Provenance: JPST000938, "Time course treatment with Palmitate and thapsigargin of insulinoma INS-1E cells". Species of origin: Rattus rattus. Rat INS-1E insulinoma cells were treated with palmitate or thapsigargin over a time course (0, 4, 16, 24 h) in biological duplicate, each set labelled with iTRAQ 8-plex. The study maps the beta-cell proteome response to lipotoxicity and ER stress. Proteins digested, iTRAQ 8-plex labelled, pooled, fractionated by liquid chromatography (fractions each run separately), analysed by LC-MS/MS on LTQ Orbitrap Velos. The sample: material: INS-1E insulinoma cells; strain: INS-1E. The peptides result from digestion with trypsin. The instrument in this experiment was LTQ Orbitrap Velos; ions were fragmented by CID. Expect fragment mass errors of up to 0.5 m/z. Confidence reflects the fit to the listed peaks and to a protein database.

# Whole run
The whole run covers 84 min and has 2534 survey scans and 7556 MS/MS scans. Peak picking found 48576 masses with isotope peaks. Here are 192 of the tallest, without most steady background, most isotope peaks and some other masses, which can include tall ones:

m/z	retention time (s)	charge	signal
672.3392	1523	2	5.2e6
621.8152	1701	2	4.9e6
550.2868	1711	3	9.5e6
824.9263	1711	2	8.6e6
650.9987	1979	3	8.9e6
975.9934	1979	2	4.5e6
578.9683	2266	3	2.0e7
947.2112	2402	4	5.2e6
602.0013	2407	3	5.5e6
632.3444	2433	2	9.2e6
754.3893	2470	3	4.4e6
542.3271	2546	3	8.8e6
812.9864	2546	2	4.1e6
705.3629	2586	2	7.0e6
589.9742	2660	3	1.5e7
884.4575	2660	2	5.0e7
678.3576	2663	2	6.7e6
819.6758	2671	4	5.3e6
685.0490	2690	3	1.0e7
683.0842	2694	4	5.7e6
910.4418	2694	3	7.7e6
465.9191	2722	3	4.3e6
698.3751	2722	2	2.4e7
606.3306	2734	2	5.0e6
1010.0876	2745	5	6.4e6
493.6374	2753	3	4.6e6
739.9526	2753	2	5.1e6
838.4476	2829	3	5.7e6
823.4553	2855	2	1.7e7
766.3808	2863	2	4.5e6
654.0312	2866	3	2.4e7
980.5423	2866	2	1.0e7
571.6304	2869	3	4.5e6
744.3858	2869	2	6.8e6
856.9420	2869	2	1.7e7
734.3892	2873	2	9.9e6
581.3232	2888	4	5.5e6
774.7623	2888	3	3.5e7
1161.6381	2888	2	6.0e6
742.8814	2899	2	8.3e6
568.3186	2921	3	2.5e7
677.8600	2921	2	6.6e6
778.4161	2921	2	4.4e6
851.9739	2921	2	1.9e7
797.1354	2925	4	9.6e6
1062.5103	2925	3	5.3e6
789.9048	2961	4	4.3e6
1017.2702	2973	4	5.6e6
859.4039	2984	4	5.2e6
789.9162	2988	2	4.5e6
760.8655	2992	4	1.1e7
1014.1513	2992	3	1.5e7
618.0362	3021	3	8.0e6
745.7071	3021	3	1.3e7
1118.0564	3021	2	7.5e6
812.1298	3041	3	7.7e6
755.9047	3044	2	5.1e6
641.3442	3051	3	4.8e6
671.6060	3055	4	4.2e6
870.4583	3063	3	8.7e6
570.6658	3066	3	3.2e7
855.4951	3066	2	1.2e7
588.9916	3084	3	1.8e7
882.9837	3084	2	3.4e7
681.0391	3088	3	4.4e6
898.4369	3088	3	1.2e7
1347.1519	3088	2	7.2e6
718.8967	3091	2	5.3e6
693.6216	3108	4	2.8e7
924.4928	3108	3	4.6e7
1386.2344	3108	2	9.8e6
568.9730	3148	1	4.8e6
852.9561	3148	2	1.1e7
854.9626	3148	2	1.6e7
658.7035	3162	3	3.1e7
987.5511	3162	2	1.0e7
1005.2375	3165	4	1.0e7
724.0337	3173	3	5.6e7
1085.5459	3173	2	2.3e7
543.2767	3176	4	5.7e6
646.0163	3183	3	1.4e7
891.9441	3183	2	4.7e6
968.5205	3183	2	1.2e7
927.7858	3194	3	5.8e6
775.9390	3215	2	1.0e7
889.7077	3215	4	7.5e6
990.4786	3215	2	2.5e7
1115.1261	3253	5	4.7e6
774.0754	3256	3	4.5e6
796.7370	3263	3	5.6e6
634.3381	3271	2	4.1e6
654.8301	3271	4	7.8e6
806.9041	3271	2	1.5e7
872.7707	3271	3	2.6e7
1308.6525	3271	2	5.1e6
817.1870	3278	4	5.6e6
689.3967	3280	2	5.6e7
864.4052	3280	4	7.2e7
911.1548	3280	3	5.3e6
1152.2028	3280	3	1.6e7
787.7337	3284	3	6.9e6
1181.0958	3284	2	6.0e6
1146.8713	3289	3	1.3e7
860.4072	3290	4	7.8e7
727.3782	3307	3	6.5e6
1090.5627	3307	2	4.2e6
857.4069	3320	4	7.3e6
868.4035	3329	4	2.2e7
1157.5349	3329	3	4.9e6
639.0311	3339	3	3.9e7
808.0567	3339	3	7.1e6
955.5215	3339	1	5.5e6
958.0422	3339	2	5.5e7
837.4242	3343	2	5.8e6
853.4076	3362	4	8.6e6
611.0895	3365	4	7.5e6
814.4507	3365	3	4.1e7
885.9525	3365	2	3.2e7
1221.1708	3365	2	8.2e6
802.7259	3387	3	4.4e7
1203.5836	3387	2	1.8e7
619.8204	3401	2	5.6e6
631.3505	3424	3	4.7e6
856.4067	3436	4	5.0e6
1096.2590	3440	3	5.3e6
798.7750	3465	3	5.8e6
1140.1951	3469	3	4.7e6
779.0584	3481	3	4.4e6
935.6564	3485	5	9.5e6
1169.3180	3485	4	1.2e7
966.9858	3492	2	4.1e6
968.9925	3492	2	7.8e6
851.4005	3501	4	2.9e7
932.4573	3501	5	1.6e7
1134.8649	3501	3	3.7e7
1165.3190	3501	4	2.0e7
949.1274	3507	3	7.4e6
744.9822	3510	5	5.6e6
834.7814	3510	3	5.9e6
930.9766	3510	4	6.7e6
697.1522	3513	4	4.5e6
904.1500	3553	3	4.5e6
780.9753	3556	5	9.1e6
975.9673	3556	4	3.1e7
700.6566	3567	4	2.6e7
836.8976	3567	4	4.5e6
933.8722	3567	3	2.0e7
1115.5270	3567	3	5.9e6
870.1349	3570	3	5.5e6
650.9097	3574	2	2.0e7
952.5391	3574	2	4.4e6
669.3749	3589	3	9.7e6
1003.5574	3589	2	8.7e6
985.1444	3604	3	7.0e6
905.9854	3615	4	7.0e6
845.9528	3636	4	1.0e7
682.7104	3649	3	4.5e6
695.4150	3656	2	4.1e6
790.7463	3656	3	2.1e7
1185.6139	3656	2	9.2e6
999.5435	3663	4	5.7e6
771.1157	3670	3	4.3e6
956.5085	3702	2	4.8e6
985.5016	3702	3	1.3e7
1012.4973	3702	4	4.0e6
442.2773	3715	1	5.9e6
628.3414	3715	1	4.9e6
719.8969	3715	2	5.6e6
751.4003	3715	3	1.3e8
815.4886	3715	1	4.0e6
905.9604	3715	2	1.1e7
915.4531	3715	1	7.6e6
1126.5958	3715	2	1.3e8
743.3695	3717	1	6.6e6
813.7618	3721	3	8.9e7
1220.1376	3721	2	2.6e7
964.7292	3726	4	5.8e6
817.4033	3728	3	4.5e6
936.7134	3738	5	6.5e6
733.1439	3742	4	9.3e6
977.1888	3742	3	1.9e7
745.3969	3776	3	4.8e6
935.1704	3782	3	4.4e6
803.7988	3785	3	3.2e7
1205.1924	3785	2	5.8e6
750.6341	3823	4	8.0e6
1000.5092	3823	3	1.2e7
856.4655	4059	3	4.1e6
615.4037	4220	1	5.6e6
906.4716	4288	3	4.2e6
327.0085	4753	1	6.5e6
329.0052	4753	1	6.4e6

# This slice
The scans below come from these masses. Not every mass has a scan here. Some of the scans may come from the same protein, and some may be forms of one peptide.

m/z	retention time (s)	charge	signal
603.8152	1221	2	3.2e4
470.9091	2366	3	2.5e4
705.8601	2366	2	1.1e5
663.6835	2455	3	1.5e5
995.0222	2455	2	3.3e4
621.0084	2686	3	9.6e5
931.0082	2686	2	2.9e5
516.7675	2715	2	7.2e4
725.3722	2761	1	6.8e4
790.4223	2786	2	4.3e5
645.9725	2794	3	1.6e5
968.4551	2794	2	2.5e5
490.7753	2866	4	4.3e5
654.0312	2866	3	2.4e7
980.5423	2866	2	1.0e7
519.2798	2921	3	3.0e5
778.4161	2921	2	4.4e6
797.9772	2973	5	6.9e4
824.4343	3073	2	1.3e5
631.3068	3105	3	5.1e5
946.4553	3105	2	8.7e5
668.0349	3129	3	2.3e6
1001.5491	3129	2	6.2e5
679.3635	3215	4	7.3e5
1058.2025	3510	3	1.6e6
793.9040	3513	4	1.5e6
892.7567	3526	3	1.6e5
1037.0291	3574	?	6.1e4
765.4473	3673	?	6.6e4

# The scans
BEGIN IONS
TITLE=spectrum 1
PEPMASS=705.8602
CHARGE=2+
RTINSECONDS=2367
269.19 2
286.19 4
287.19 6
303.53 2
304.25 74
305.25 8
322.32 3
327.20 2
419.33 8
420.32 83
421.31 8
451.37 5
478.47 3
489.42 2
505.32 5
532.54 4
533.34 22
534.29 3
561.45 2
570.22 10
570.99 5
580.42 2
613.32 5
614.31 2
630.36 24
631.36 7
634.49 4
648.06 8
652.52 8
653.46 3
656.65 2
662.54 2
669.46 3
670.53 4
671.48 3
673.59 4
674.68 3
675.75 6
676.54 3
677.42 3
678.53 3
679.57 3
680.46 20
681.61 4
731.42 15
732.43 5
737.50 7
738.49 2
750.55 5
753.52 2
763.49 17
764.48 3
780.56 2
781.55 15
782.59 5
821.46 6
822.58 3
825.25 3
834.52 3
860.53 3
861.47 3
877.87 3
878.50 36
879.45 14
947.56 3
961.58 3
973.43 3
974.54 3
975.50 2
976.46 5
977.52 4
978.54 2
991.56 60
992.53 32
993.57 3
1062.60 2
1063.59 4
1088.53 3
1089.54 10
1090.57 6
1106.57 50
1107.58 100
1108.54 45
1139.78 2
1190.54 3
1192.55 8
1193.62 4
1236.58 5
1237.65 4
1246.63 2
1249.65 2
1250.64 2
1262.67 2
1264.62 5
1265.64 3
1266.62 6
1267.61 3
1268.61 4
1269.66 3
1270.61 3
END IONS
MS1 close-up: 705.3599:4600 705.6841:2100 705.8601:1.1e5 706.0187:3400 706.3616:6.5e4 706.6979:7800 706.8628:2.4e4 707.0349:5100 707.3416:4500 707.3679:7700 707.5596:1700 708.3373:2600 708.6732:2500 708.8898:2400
Hits: {"[iTRAQ8plex]-DIFTPNDER": "confident, 99%"}
Fragment annotation: 286.19 [y2-H2O], 287.19 [y2-NH3], 304.25 [y2], 419.33 [y3], 420.32 [b1], 421.31 [b1+i], 505.32 [a2], 533.34 [y4 or b2], 613.32 [y5-NH3], 614.31 [y5-NH3+i], 630.36 [y5], 631.36 [y5+i], 652.52 [a3], 662.54 [b3-H2O], 680.46 [b3], 681.61 [b3+i], 731.42 [y6], 732.43 [y6+i], 753.52 [a4], 763.49 [b4-H2O], 764.48 [b4-H2O+i], 781.55 [b4], 782.59 [b4+i], 861.47 [y7-NH3], 878.50 [y7], 879.45 [y7+i], 991.56 [y8], 1089.54 [b7-H2O], 1107.58 [b7], 1108.54 [b7+i], 1236.58 [b8], 1237.65 [b8+i]

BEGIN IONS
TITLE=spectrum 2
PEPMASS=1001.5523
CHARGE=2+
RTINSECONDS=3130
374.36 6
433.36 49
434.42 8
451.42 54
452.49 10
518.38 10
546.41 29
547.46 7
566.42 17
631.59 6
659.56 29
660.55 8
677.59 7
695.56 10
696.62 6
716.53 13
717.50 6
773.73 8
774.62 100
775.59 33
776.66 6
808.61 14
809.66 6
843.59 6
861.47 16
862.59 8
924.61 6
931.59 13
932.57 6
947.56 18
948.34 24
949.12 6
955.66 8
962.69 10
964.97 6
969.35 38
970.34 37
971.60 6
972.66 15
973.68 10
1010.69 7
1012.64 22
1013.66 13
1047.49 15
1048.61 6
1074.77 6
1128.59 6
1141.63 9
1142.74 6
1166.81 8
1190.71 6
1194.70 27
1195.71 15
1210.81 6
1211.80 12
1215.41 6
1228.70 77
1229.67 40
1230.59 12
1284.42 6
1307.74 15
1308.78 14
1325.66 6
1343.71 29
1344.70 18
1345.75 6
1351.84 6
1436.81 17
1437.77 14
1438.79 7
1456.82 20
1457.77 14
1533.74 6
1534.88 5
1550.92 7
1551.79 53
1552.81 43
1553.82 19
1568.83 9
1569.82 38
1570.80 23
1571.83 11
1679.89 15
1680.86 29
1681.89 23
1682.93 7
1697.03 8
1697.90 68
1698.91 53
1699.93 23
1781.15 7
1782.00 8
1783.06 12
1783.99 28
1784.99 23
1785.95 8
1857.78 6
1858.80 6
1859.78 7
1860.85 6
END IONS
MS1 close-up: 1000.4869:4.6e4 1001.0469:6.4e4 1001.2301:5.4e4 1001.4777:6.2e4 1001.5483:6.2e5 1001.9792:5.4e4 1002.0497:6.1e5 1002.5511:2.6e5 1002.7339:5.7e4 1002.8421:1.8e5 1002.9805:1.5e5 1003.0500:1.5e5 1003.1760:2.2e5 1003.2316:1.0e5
Hits: {"[iTRAQ8plex]-QLLDSEGFLEDK[iTRAQ8plex]": "confident, 99%"}
Fragment annotation: 433.36 [b1], 451.42 [y1], 452.49 [y1+i], 518.38 [a2], 546.41 [b2], 547.46 [b2+i], 566.42 [y2], 631.59 [a3], 659.56 [b3], 660.55 [b3+i], 677.59 [y3-H2O], 695.56 [y3], 696.62 [y3+i], 774.62 [b4], 775.59 [b4+i], 808.61 [y4], 809.66 [y4+i], 843.59 [b5-H2O], 861.47 [b5], 862.59 [b5+i], 955.66 [y5], 972.66 [b6-H2O], 973.68 [b6-H2O+i], 1012.64 [y6], 1013.66 [y6+i], 1047.49 [b7], 1048.61 [b7+i], 1141.63 [y7], 1142.74 [y7+i], 1194.70 [b8], 1195.71 [b8+i], 1210.81 [y8-H2O], 1228.70 [y8], 1229.67 [y8+i], 1307.74 [b9], 1308.78 [b9+i], 1325.66 [y9-H2O], 1343.71 [y9], 1344.70 [y9+i], 1436.81 [b10], 1437.77 [b10+i], 1456.82 [y10], 1457.77 [y10+i], 1533.74 [b11-H2O], 1551.79 [b11], 1552.81 [b11+i], 1569.82 [y11], 1570.80 [y11+i]

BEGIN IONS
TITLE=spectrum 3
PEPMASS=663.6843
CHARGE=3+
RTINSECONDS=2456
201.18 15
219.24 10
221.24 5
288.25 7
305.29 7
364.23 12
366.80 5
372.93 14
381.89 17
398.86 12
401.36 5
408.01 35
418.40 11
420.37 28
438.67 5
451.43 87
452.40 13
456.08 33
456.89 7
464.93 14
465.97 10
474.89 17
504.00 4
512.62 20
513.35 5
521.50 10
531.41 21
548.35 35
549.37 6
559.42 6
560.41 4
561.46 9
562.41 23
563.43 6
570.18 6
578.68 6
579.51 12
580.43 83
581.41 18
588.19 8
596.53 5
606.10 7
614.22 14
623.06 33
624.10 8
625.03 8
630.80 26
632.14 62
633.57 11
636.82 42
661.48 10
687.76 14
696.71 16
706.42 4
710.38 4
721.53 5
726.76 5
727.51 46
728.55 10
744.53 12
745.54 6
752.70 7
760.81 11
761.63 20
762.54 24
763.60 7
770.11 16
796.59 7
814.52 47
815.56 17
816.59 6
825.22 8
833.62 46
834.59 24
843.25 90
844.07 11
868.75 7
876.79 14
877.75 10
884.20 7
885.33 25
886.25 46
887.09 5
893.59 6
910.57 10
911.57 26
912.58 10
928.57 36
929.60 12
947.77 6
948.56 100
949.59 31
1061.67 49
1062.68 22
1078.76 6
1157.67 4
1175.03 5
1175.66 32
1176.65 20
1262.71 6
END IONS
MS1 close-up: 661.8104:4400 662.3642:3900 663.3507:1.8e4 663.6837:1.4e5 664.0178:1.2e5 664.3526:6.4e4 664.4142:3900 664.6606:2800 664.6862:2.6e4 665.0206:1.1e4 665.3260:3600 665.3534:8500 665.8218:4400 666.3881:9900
Hits: {"[iTRAQ8plex]-DQLTADLNSM[Oxidation]EK[iTRAQ8plex]": "confident, 99%"}
Fragment annotation: 408.01 [y4(2+)], 420.37 [b1], 451.43 [y1], 452.40 [y1+i], 464.93 [y5(2+)], 474.89 [b6(2+)], 521.50 [y6(2+)], 531.41 [b7(2+) or b2-NH3], 548.35 [b2], 549.37 [b2+i], 562.41 [y2-H2O], 580.43 [y2], 581.41 [y2+i], 623.06 [b9-H2O(2+)], 632.14 [b9(2+)], 633.57 [a3], 661.48 [b3], 721.53 [y10(2+)], 727.51 [y3], 728.55 [y3+i], 744.53 [b4-H2O], 762.54 [b4], 763.60 [b4+i], 770.11 [b11(2+)], 796.59 [y4-H2O], 814.52 [y4], 833.62 [b5], 834.59 [b5+i], 910.57 [y5-H2O], 911.57 [y5-NH3], 912.58 [y5-NH3+i], 928.57 [y5], 929.60 [y5+i], 948.56 [b6], 949.59 [b6+i], 1061.67 [b7], 1062.68 [b7+i], 1157.67 [b8-H2O], 1175.66 [b8], 1176.65 [b8+i], 1262.71 [b9]

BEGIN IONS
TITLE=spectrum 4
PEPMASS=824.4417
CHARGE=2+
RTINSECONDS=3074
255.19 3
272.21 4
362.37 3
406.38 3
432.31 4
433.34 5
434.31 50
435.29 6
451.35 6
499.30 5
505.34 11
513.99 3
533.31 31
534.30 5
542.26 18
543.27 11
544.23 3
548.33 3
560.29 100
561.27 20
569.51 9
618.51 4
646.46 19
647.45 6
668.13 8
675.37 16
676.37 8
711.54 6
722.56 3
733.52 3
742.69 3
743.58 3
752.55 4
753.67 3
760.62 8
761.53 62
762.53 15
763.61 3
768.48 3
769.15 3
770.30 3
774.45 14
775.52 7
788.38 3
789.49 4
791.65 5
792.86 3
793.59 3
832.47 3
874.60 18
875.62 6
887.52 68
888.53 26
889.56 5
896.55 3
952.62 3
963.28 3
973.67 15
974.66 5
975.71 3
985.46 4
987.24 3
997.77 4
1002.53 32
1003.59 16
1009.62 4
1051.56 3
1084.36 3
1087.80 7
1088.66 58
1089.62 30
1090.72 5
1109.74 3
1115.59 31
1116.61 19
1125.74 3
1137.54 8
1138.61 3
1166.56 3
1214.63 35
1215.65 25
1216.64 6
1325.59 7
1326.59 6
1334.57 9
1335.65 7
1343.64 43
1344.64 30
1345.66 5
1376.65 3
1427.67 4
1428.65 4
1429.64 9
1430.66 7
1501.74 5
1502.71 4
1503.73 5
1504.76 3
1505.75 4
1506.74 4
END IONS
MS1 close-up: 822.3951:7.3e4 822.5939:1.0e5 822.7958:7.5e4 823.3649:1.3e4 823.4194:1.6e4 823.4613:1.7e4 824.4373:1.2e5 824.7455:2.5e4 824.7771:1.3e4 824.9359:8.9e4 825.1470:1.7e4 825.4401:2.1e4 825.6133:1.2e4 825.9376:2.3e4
Hits: {"[iTRAQ8plex]-EVLDLVDQC[Carbamidomethyl]PR": "fairly confident, 90%"}
Fragment annotation: 255.19 [y2-NH3], 272.21 [y2], 406.38 [a1], 432.31 [y3], 434.31 [b1], 435.29 [b1+i], 505.34 [a2], 533.31 [b2], 534.30 [b2+i], 542.26 [y4-H2O], 560.29 [y4], 561.27 [y4+i], 618.51 [a3], 646.46 [b3], 647.45 [b3+i], 675.37 [y5], 676.37 [y5+i], 733.52 [a4], 761.53 [b4], 762.53 [b4+i], 774.45 [y6], 775.52 [y6+i], 874.60 [b5], 875.62 [b5+i], 887.52 [y7], 888.53 [y7+i], 973.67 [b6], 974.66 [b6+i], 985.46 [y8-NH3], 1002.53 [y8], 1003.59 [y8+i], 1088.66 [b7], 1089.62 [b7+i], 1115.59 [y9], 1116.61 [y9+i], 1214.63 [y10], 1215.65 [y10+i]

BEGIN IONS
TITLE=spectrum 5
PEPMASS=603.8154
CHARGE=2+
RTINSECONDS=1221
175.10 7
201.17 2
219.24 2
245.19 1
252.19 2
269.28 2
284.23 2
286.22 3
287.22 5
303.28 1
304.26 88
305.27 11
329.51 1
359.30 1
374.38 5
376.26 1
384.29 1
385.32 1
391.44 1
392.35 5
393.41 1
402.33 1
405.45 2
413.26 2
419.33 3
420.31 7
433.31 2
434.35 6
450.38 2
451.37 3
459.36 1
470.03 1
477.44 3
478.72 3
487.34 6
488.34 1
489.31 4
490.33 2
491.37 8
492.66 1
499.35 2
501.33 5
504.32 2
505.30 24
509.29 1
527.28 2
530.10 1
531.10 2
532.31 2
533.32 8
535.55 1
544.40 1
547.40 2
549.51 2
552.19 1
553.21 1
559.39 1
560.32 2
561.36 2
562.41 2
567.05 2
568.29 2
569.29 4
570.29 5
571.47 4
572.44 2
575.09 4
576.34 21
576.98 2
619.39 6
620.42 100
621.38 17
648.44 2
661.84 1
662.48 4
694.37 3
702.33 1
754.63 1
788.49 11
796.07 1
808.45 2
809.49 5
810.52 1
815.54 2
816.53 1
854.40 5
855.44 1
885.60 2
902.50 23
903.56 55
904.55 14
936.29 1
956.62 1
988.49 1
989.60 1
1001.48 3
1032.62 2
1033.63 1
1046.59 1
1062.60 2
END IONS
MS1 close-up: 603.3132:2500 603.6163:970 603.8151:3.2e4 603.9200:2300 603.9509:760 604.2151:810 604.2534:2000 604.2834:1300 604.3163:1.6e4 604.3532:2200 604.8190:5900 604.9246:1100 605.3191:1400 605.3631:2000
Hits: {"[iTRAQ8plex]-SLDPADER": "confident, 99%"}
Fragment annotation: 175.10 [y1], 286.22 [y2-H2O], 287.22 [y2-NH3], 304.26 [y2], 392.35 [b1], 393.41 [b1+i], 419.33 [y3], 477.44 [a2], 487.34 [b2-H2O], 488.34 [b2-H2O+i], 505.30 [b2], 569.29 [y5-H2O], 570.29 [y5-NH3], 620.42 [b3], 621.38 [b3+i], 788.49 [b5], 815.54 [y7], 816.53 [y7+i], 903.56 [b6], 904.55 [b6+i], 1032.62 [b7], 1033.63 [b7+i]

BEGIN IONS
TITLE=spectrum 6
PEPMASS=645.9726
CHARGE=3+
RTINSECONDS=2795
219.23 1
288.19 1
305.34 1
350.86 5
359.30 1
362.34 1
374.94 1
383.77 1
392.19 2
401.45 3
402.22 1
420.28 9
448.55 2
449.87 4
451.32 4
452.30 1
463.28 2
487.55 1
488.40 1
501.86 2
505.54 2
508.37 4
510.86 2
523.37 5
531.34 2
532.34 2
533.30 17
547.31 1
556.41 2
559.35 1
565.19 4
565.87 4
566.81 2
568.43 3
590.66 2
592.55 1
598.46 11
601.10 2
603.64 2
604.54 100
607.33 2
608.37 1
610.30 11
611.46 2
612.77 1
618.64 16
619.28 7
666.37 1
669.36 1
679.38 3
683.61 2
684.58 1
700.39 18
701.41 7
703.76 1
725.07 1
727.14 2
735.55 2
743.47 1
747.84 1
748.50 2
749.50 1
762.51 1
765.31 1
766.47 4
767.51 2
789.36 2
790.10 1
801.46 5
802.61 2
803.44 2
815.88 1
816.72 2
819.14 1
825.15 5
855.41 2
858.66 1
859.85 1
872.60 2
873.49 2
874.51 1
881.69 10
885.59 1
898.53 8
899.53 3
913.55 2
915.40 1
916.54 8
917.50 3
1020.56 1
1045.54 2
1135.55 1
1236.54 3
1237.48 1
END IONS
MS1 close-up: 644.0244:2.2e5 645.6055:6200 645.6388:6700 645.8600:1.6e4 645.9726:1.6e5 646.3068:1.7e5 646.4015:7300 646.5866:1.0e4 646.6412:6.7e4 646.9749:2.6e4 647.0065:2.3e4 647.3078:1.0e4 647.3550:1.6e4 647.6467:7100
Hits: {"[iTRAQ8plex]-HSWSPGSSASSSDSPR": "fairly confident, 90%"}
Fragment annotation: 565.87 [b8(2+)], 679.38 [b11-H2O(2+)], 881.69 [b15(2+)]

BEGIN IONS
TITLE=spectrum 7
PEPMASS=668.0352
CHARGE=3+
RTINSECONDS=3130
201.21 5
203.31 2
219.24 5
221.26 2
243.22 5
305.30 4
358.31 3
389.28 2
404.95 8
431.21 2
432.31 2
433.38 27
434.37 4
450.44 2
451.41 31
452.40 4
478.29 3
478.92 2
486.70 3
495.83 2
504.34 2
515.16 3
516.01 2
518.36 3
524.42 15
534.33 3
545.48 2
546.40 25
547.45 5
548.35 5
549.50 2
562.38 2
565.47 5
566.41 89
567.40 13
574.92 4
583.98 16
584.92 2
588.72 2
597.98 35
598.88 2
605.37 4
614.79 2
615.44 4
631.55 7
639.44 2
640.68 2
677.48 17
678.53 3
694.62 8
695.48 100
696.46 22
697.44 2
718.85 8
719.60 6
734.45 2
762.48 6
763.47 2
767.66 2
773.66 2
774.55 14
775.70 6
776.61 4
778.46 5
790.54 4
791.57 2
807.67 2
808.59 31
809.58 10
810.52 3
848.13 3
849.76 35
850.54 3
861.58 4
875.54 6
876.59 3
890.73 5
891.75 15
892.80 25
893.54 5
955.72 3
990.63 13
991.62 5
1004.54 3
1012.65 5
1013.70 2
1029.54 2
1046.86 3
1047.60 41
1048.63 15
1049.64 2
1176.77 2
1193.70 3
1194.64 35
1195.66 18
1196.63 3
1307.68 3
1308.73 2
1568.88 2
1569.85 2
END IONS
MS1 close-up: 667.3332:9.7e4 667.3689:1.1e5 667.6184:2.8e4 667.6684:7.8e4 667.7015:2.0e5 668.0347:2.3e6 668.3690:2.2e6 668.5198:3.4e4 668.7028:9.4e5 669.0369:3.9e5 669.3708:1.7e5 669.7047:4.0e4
The same neutral mass as scan 2, at another charge and at about the same time. Recurring here: that scan's b8, y1, y2, y3, y4, y5, y6 and y11.
Hits: {"[iTRAQ8plex]-QLLDSEGFLEDK[iTRAQ8plex]": "confident, 99%"}
Fragment annotation: 404.95 [y4(2+)], 433.38 [b1], 451.41 [y1], 452.40 [y1+i], 495.83 [b6(2+)], 518.36 [a2], 524.42 [b7(2+)], 546.40 [b2], 547.45 [b2+i], 566.41 [y2], 567.40 [y2+i], 597.98 [b8(2+)], 631.55 [a3], 677.48 [y3-H2O], 695.48 [y3], 696.46 [y3+i], 718.85 [b10(2+)], 774.55 [b4], 775.70 [b4+i], 790.54 [y4-H2O], 808.59 [y4], 809.58 [y4+i], 861.58 [b5], 955.72 [y5], 990.63 [b6], 991.62 [b6+i], 1012.65 [y6], 1013.70 [y6+i], 1047.60 [b7], 1048.63 [b7+i], 1194.64 [b8], 1195.66 [b8+i], 1569.85 [y11]

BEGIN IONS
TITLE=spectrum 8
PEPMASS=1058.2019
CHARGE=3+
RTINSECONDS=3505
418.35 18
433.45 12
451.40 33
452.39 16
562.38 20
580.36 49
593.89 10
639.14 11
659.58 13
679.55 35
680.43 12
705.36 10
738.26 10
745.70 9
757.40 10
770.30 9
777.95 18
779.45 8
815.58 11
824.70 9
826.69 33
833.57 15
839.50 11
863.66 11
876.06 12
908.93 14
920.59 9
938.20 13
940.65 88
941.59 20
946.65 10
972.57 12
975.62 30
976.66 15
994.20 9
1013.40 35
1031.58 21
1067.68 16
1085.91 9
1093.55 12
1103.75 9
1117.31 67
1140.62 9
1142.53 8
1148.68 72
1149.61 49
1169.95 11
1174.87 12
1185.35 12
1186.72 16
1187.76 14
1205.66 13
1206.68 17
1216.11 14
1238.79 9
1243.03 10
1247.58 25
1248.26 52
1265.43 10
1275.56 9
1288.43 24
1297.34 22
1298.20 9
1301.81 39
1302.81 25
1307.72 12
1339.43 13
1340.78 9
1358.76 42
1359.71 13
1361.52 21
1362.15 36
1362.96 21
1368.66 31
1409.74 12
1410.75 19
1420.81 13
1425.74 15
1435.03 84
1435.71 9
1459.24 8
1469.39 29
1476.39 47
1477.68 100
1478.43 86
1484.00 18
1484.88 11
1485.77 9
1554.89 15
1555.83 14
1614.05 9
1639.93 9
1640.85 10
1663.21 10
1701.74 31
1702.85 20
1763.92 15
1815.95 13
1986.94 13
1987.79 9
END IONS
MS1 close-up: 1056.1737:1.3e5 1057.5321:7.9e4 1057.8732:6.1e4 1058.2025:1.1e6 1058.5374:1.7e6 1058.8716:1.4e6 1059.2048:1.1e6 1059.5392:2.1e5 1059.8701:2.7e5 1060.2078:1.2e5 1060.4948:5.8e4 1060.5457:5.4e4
Hits: {"[iTRAQ8plex]-ILQSSSEVGYDAM[Oxidation]LGDFVNM[Oxidation]VEK[iTRAQ8plex]": "confident, 99%"}
Fragment annotation: 418.35 [b1], 433.45 [y1-H2O], 451.40 [y1], 562.38 [y2-H2O], 580.36 [y2], 593.89 [y7(2+)], 659.58 [b3], 679.55 [y3], 680.43 [y3+i], 777.95 [b12(2+)], 815.58 [b5-H2O], 826.69 [y4], 833.57 [b5], 920.59 [b6], 940.65 [y5], 941.59 [y5+i], 994.20 [b16(2+)], 1013.40 [y15(2+)], 1031.58 [b7-H2O], 1067.68 [b17(2+)], 1117.31 [b18(2+)], 1148.68 [b8], 1149.61 [b8+i], 1186.72 [y7], 1205.66 [b9], 1238.79 [b20-H2O(2+)], 1247.58 [b20(2+)], 1288.43 [b21-H2O(2+)], 1297.34 [b21(2+)], 1301.81 [y8], 1302.81 [y8+i], 1340.78 [y9-H2O or a10], 1358.76 [y9], 1359.71 [y9+i], 1362.15 [b22(2+)], 1368.66 [b10], 1484.00 [b11], 1484.88 [b11+i], 1554.89 [b12], 1555.83 [b12+i], 1701.74 [b13], 1702.85 [b13+i], 1986.94 [b16], 1987.79 [b16+i]

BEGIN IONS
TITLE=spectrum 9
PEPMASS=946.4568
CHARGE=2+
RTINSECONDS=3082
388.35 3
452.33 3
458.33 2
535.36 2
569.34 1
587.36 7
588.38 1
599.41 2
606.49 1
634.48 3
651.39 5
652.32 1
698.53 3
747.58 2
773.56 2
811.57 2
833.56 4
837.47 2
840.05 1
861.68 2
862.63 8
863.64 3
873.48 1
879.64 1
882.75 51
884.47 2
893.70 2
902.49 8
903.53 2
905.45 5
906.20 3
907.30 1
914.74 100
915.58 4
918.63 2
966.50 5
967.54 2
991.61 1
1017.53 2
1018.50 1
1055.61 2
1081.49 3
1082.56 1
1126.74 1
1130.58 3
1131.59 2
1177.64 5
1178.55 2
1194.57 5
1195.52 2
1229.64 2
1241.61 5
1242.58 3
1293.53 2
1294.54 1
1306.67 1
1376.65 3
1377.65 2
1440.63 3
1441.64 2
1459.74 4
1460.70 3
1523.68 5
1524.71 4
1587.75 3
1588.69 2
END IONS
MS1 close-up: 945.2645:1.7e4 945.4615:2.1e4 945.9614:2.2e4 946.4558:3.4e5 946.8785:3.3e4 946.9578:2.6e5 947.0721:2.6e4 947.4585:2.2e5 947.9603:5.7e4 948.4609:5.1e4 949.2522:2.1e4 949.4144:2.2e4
Hits: {"[iTRAQ8plex]-M[Oxidation]FVLDEADEM[Oxidation]LSR": "fairly confident, 90%"}
Fragment annotation: 452.33 [b1], 634.48 [y5-NH3], 651.39 [y5], 652.32 [y5+i], 698.53 [b3], 811.57 [b4], 966.50 [y8], 967.54 [y8+i], 1055.61 [b6], 1081.49 [y9], 1082.56 [y9+i], 1177.64 [y10-NH3], 1178.55 [y10-NH3+i], 1194.57 [y10], 1195.52 [y10+i], 1241.61 [b8], 1242.58 [b8+i], 1293.53 [y11], 1294.54 [y11+i], 1440.63 [y12], 1441.64 [y12+i]

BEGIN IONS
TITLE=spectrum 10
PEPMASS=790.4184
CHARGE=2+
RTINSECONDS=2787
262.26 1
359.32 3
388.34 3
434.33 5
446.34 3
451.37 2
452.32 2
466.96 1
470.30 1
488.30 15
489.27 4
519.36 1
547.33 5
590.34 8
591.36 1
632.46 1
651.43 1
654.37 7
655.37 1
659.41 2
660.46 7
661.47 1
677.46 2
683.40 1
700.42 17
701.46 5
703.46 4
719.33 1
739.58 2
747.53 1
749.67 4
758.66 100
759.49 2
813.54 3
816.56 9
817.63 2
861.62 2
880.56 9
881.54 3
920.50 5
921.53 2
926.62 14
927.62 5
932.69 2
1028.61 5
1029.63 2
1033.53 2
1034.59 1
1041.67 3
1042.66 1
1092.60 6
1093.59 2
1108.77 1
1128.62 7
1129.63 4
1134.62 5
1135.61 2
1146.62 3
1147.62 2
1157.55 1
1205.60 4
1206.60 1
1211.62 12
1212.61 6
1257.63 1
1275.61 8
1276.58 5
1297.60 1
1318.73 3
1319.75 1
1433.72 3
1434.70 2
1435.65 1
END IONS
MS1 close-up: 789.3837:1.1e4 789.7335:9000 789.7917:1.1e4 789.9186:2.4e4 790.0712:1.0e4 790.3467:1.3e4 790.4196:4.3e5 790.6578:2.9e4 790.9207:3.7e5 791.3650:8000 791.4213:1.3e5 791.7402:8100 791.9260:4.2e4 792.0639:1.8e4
Hits: {"[iTRAQ8plex]-M[Oxidation]SDLIPDEALR": "confident, 99%"}
Fragment annotation: 359.32 [y3], 452.32 [b1], 488.30 [y4], 489.27 [y4+i], 654.37 [b3], 655.37 [b3+i], 700.42 [y6], 701.46 [y6+i], 813.54 [y7], 880.56 [b5], 881.54 [b5+i], 926.62 [y8], 927.62 [y8+i], 1041.67 [y9], 1042.66 [y9+i], 1092.60 [b7], 1093.59 [b7+i], 1128.62 [y10], 1129.63 [y10+i], 1275.61 [b9-NH3], 1276.58 [b9-NH3+i]

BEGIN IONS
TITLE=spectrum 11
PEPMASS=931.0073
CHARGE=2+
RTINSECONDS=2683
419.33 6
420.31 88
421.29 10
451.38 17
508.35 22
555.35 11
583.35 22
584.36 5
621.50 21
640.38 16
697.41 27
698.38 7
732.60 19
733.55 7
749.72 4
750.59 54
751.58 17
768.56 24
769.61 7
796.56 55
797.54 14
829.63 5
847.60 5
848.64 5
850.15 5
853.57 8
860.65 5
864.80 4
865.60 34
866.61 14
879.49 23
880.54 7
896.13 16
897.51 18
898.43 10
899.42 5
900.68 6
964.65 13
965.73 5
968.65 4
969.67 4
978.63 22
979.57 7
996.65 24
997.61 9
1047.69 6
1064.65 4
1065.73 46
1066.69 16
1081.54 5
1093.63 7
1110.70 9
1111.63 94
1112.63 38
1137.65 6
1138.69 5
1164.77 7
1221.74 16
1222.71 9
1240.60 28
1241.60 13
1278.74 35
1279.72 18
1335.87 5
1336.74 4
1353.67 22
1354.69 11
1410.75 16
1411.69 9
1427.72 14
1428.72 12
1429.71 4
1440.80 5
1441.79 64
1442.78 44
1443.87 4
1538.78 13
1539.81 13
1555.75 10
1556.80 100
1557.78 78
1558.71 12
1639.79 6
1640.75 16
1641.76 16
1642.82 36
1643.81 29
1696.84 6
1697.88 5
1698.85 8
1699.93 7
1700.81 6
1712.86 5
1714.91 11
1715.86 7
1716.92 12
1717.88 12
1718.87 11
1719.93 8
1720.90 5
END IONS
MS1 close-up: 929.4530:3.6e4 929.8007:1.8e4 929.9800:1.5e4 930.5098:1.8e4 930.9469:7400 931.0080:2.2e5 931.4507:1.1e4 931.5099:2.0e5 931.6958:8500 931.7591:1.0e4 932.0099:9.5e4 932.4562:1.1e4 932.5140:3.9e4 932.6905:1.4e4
Hits: {"[iTRAQ8plex]-DYGGVTVDELGK[iTRAQ8plex]": "confident, 99%"}
Fragment annotation: 420.31 [b1], 421.29 [b1+i], 451.38 [y1], 508.35 [y2], 555.35 [a2], 583.35 [b2], 584.36 [b2+i], 621.50 [y3], 640.38 [b3], 697.41 [b4], 698.38 [b4+i], 732.60 [y4-H2O], 750.59 [y4], 751.58 [y4+i], 768.56 [a5], 796.56 [b5], 797.54 [b5+i], 847.60 [y5-H2O], 865.60 [y5], 866.61 [y5+i], 879.49 [b6-H2O], 897.51 [b6], 898.43 [b6+i], 964.65 [y6], 965.73 [y6+i], 968.65 [a7], 978.63 [b7-H2O], 996.65 [b7], 997.61 [b7+i], 1047.69 [y7-H2O], 1065.73 [y7], 1066.69 [y7+i], 1093.63 [b8-H2O], 1111.63 [b8], 1112.63 [b8+i], 1164.77 [y8], 1221.74 [y9], 1222.71 [y9+i], 1240.60 [b9], 1241.60 [b9+i], 1278.74 [y10], 1279.72 [y10+i], 1335.87 [b10-H2O], 1353.67 [b10], 1354.69 [b10+i], 1410.75 [b11], 1411.69 [b11+i], 1441.79 [y11], 1442.78 [y11+i]

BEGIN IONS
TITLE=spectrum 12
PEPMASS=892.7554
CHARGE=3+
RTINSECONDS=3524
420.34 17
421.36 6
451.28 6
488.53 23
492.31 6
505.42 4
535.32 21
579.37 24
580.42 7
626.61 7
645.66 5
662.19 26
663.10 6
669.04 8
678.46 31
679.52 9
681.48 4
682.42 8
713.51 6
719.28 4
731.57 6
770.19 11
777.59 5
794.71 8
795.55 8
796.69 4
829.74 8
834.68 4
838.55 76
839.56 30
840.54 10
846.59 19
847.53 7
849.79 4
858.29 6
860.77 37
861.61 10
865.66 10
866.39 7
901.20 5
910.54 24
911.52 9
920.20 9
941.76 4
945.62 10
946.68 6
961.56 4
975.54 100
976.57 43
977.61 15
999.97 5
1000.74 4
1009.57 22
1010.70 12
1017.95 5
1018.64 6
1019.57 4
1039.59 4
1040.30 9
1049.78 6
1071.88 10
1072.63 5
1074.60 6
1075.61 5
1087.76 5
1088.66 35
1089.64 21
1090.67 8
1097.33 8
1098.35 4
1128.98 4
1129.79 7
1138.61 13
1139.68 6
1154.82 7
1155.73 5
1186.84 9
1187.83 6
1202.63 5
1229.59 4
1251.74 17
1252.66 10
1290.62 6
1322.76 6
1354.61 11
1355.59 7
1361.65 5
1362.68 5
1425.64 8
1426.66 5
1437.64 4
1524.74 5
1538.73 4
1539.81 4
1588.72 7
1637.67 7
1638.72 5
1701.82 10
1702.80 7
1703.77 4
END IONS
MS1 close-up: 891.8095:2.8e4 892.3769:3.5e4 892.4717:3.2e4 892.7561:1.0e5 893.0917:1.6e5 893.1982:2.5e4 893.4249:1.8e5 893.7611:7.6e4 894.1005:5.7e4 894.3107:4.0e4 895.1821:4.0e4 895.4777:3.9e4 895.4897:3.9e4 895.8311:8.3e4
Hits: {"[iTRAQ8plex]-DDM[Oxidation]LDVETDAYIHC[Carbamidomethyl]VSAFVR": "confident, 99%"}
Fragment annotation: 420.34 [b1], 488.53 [y8(2+)], 492.31 [y4], 535.32 [b2], 579.37 [y5], 580.42 [y5+i], 626.61 [y10(2+)], 662.19 [y11(2+)], 678.46 [y6], 679.52 [y6+i], 682.42 [b3], 713.51 [b10(2+)], 770.19 [y13(2+)], 795.55 [b4], 796.69 [b4+i], 834.68 [y14(2+)], 838.55 [y7], 839.56 [y7+i], 910.54 [b5], 911.52 [b5+i], 920.20 [b13(2+)], 941.76 [y16(2+)], 975.54 [y8], 976.57 [y8+i], 999.97 [b14(2+)], 1009.57 [b6], 1010.70 [b6+i], 1049.78 [b15(2+)], 1071.88 [y18(2+)], 1088.66 [y9], 1089.64 [y9+i], 1138.61 [b7], 1139.68 [b7+i], 1251.74 [y10], 1252.66 [y10+i], 1322.76 [y11], 1354.61 [b9], 1355.59 [b9+i], 1425.64 [b10], 1426.66 [b10+i], 1538.73 [y13], 1539.81 [y13+i], 1588.72 [b11], 1701.82 [b12], 1702.80 [b12+i]

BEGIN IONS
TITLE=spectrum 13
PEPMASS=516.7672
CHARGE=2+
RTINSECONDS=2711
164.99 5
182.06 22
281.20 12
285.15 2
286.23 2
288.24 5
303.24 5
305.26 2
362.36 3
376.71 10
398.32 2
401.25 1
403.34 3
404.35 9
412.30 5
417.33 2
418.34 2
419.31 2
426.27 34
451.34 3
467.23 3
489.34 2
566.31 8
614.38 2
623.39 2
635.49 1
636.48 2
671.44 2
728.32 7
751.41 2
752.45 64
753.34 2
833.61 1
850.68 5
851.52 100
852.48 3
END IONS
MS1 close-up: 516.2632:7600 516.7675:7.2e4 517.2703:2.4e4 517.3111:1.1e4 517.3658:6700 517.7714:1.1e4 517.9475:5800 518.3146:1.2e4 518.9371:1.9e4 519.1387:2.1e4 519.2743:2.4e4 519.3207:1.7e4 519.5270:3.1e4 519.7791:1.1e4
Hits: {"[iTRAQ8plex]-GGFGEVY": "confident, 99%"}
Fragment annotation: 182.06 [y1], 281.20 [y2], 362.36 [b1], 401.25 [b2-H2O], 419.31 [b2], 467.23 [y4], 566.31 [b3], 623.39 [b4], 752.45 [b5], 753.34 [b5+i], 851.52 [b6], 852.48 [b6+i]

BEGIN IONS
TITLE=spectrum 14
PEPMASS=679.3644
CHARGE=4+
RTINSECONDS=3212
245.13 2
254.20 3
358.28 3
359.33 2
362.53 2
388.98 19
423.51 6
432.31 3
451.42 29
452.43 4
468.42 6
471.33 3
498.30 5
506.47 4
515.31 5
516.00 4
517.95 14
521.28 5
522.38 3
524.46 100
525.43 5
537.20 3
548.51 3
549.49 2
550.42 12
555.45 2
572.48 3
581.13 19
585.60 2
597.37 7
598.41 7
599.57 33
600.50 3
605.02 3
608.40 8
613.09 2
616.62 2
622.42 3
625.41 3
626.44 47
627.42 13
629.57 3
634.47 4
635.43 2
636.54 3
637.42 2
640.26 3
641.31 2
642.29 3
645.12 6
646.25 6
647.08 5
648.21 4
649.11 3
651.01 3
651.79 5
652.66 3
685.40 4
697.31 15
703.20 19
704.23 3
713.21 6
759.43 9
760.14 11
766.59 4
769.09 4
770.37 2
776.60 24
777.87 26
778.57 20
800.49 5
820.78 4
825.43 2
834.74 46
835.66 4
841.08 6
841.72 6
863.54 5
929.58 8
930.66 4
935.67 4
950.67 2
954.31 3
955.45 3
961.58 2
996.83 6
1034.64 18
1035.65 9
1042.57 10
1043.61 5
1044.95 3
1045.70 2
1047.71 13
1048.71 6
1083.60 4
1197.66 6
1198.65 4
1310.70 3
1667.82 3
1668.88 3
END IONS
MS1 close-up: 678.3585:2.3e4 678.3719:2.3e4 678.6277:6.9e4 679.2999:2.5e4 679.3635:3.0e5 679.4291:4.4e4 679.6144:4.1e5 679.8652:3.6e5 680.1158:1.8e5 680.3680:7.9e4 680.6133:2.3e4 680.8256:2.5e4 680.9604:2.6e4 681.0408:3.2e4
Hits: {"[iTRAQ8plex]-YSAPPDVYLDEIPSSPEVK[iTRAQ8plex]": "confident, 99%"}
Fragment annotation: 388.98 [y4(2+)], 451.42 [y1], 452.43 [y1+i], 468.42 [b1], 517.95 [b7(2+)], 524.46 [y7(2+)], 550.42 [y2], 555.45 [b2], 581.13 [y8(2+)], 598.41 [a3], 599.57 [b8(2+)], 608.40 [b3-H2O], 626.44 [b3], 627.42 [b3+i], 703.20 [y10(2+)], 759.43 [y11(2+)], 776.60 [y4], 777.87 [b11(2+)], 834.74 [b12(2+)], 841.08 [y12(2+)], 863.54 [y5], 935.67 [b6], 950.67 [y6], 1034.64 [b7], 1035.65 [b7+i], 1047.71 [y7], 1048.71 [y7+i], 1197.66 [b8], 1198.65 [b8+i], 1310.70 [b9]

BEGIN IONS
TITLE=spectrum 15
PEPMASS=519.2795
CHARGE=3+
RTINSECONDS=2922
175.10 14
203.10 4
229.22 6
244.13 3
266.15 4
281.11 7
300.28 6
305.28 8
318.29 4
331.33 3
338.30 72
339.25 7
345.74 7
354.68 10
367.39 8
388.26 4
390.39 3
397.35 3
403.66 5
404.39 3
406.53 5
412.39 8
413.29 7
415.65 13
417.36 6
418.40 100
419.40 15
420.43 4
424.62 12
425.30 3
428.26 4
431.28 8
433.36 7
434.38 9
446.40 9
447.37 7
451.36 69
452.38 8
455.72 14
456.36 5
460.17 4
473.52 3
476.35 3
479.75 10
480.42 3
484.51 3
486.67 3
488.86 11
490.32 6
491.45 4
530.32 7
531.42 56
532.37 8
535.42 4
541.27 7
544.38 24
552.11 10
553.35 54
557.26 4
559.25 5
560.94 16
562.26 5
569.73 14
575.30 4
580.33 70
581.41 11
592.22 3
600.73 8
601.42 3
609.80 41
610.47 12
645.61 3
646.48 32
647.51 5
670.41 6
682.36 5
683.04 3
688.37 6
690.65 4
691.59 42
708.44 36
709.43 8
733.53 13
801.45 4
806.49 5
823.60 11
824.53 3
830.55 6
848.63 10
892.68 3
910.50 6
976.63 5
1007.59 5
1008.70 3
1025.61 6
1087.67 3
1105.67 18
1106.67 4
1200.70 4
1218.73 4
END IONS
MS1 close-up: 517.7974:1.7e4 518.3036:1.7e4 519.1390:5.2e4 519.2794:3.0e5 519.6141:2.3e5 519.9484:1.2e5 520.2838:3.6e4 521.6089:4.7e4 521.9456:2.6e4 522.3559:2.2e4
Hits: {"[iTRAQ8plex]-LLDSDQELYR": "confident, 99%"}
Fragment annotation: 175.10 [y1], 338.30 [y2], 354.68 [y5(2+)], 367.39 [b4(2+)], 390.39 [a1], 412.39 [y6(2+)], 418.40 [b1], 419.40 [b1+i], 433.36 [y3-H2O], 434.38 [y3-NH3], 451.36 [y3], 452.38 [y3+i], 455.72 [y7(2+)], 479.75 [b6-H2O(2+)], 488.86 [b6(2+)], 531.42 [b2], 532.37 [b2+i], 544.38 [b7-H2O(2+)], 553.35 [b7(2+)], 560.94 [y9-H2O(2+)], 569.73 [y9(2+)], 580.33 [y4], 581.41 [y4+i], 609.80 [b8(2+)], 646.48 [b3], 647.51 [b3+i], 691.59 [b9(2+)], 708.44 [y5], 709.43 [y5+i], 733.53 [b4], 823.60 [y6], 824.53 [y6+i], 830.55 [b5-H2O], 848.63 [b5], 910.50 [y7], 976.63 [b6], 1025.61 [y8], 1087.67 [b7-H2O], 1105.67 [b7], 1106.67 [b7+i], 1200.70 [b8-H2O], 1218.73 [b8]

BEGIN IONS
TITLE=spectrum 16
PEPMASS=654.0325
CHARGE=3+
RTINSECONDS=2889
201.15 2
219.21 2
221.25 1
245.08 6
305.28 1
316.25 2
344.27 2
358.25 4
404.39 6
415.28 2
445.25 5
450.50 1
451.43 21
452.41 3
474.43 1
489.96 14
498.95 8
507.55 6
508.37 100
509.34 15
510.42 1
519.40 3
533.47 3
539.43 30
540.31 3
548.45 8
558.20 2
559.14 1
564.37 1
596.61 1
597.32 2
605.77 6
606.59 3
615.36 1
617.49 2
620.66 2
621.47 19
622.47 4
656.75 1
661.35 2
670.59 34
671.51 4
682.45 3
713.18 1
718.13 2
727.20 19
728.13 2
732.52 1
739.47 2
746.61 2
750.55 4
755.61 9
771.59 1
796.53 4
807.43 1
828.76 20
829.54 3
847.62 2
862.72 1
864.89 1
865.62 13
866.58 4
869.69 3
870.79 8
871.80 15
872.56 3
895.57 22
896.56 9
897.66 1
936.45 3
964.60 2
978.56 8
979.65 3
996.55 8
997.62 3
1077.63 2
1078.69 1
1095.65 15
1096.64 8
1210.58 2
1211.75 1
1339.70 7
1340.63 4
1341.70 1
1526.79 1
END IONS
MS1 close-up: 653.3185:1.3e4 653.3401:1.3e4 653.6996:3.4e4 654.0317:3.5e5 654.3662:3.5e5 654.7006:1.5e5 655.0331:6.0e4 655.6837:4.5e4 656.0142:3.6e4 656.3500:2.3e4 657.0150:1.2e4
Relative to scan 11, the neutral mass is about 99.08 Da heavier. Recurring here: scan 11's y1, y2, y3, y4, y5 and y6. Shifted by that mass: scan 11's b1 to 519.40 (b2 here), b2 to 682.45 (b3 here), b3 to 739.47 (b4 here), b4 to 796.53 (b5 here), b5 to 895.57 (b6 here).
Hits: {"[iTRAQ8plex]-VDYGGVTVDELGK[iTRAQ8plex]": "confident, 99%"}
Fragment annotation: 404.39 [b1], 451.43 [y1], 452.41 [y1+i], 489.96 [b7-H2O(2+)], 498.95 [b7(2+)], 508.37 [y2], 509.34 [y2+i], 519.40 [b2], 533.47 [y7(2+)], 539.43 [b8-H2O(2+)], 548.45 [b8(2+)], 605.77 [b9(2+)], 621.47 [y3], 622.47 [y3+i], 670.59 [b10(2+)], 682.45 [b3], 727.20 [b11(2+)], 739.47 [b4], 750.55 [y4], 755.61 [b12(2+)], 796.53 [b5], 847.62 [y5-H2O], 865.62 [y5], 866.58 [y5+i], 895.57 [b6], 896.56 [b6+i], 964.60 [y6], 978.56 [b7-H2O], 979.65 [b7-H2O+i], 996.55 [b7], 997.62 [b7+i], 1095.65 [b8], 1096.64 [b8+i], 1339.70 [b10], 1340.63 [b10+i]

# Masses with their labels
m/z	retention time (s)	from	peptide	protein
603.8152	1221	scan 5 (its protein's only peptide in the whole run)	[iTRAQ8plex]-SLDPADER	Gatad2b (rests on one peptide)
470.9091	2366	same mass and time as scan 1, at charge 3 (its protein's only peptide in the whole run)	[iTRAQ8plex]-DIFTPNDER	Exoc1 (rests on one peptide)
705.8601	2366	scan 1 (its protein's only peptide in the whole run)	[iTRAQ8plex]-DIFTPNDER	Exoc1 (rests on one peptide)
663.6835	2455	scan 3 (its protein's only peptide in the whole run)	[iTRAQ8plex]-DQLTADLNSM[Oxidation]EK[iTRAQ8plex]	Tacc3 (rests on one peptide)
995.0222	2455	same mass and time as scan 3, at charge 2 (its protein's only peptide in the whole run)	[iTRAQ8plex]-DQLTADLNSM[Oxidation]EK[iTRAQ8plex]	Tacc3 (rests on one peptide)
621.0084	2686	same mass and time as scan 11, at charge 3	[iTRAQ8plex]-DYGGVTVDELGK[iTRAQ8plex]	Pebp1
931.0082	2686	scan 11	[iTRAQ8plex]-DYGGVTVDELGK[iTRAQ8plex]	Pebp1
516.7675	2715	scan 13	[iTRAQ8plex]-GGFGEVY	Grk2 (or a close relative)
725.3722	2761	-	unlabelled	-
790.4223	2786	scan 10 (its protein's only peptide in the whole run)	[iTRAQ8plex]-M[Oxidation]SDLIPDEALR	Nsmce2 (rests on one peptide)
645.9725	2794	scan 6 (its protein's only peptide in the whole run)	[iTRAQ8plex]-HSWSPGSSASSSDSPR	Cactin (rests on one peptide)
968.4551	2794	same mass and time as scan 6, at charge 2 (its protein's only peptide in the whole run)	[iTRAQ8plex]-HSWSPGSSASSSDSPR	Cactin (rests on one peptide)
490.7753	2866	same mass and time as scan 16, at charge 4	[iTRAQ8plex]-VDYGGVTVDELGK[iTRAQ8plex]	Pebp1
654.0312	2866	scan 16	[iTRAQ8plex]-VDYGGVTVDELGK[iTRAQ8plex]	Pebp1
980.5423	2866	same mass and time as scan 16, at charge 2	[iTRAQ8plex]-VDYGGVTVDELGK[iTRAQ8plex]	Pebp1
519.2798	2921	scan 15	[iTRAQ8plex]-LLDSDQELYR	Grk2
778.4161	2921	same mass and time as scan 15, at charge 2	[iTRAQ8plex]-LLDSDQELYR	Grk2
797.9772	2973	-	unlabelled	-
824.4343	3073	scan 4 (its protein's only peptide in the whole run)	[iTRAQ8plex]-EVLDLVDQC[Carbamidomethyl]PR	Cmpk2 (rests on one peptide)
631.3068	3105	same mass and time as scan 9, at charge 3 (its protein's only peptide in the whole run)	[iTRAQ8plex]-M[Oxidation]FVLDEADEM[Oxidation]LSR	Eif4a1 (rests on one peptide)
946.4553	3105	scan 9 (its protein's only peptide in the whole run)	[iTRAQ8plex]-M[Oxidation]FVLDEADEM[Oxidation]LSR	Eif4a1 (rests on one peptide)
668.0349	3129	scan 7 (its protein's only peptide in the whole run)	[iTRAQ8plex]-QLLDSEGFLEDK[iTRAQ8plex]	Tbc1d9b (rests on one peptide)
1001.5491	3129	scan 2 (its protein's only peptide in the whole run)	[iTRAQ8plex]-QLLDSEGFLEDK[iTRAQ8plex]	Tbc1d9b (rests on one peptide)
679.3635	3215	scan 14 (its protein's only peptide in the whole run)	[iTRAQ8plex]-YSAPPDVYLDEIPSSPEVK[iTRAQ8plex]	Wnk2 (rests on one peptide)
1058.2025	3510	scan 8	[iTRAQ8plex]-ILQSSSEVGYDAM[Oxidation]LGDFVNM[Oxidation]VEK[iTRAQ8plex]	Hspd1
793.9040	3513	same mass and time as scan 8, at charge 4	[iTRAQ8plex]-ILQSSSEVGYDAM[Oxidation]LGDFVNM[Oxidation]VEK[iTRAQ8plex]	Hspd1
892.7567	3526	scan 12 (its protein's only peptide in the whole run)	[iTRAQ8plex]-DDM[Oxidation]LDVETDAYIHC[Carbamidomethyl]VSAFVR	Exoc7 (rests on one peptide)
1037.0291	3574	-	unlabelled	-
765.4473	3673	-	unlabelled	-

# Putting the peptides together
- Scans 11 and 16: 2 peptides of Phosphatidylethanolamine-binding protein 1 (Pebp1, P31044, Rattus norvegicus). These scans cover residues 27-39 of its 187 residues.
- Scans 13 and 15: 2 peptides of Beta-adrenergic receptor kinase 1 (Grk2, P26817, Rattus norvegicus). These scans cover residues 200-206 and 498-507 of its 689 residues. 1 of the peptides could also come from a close relative.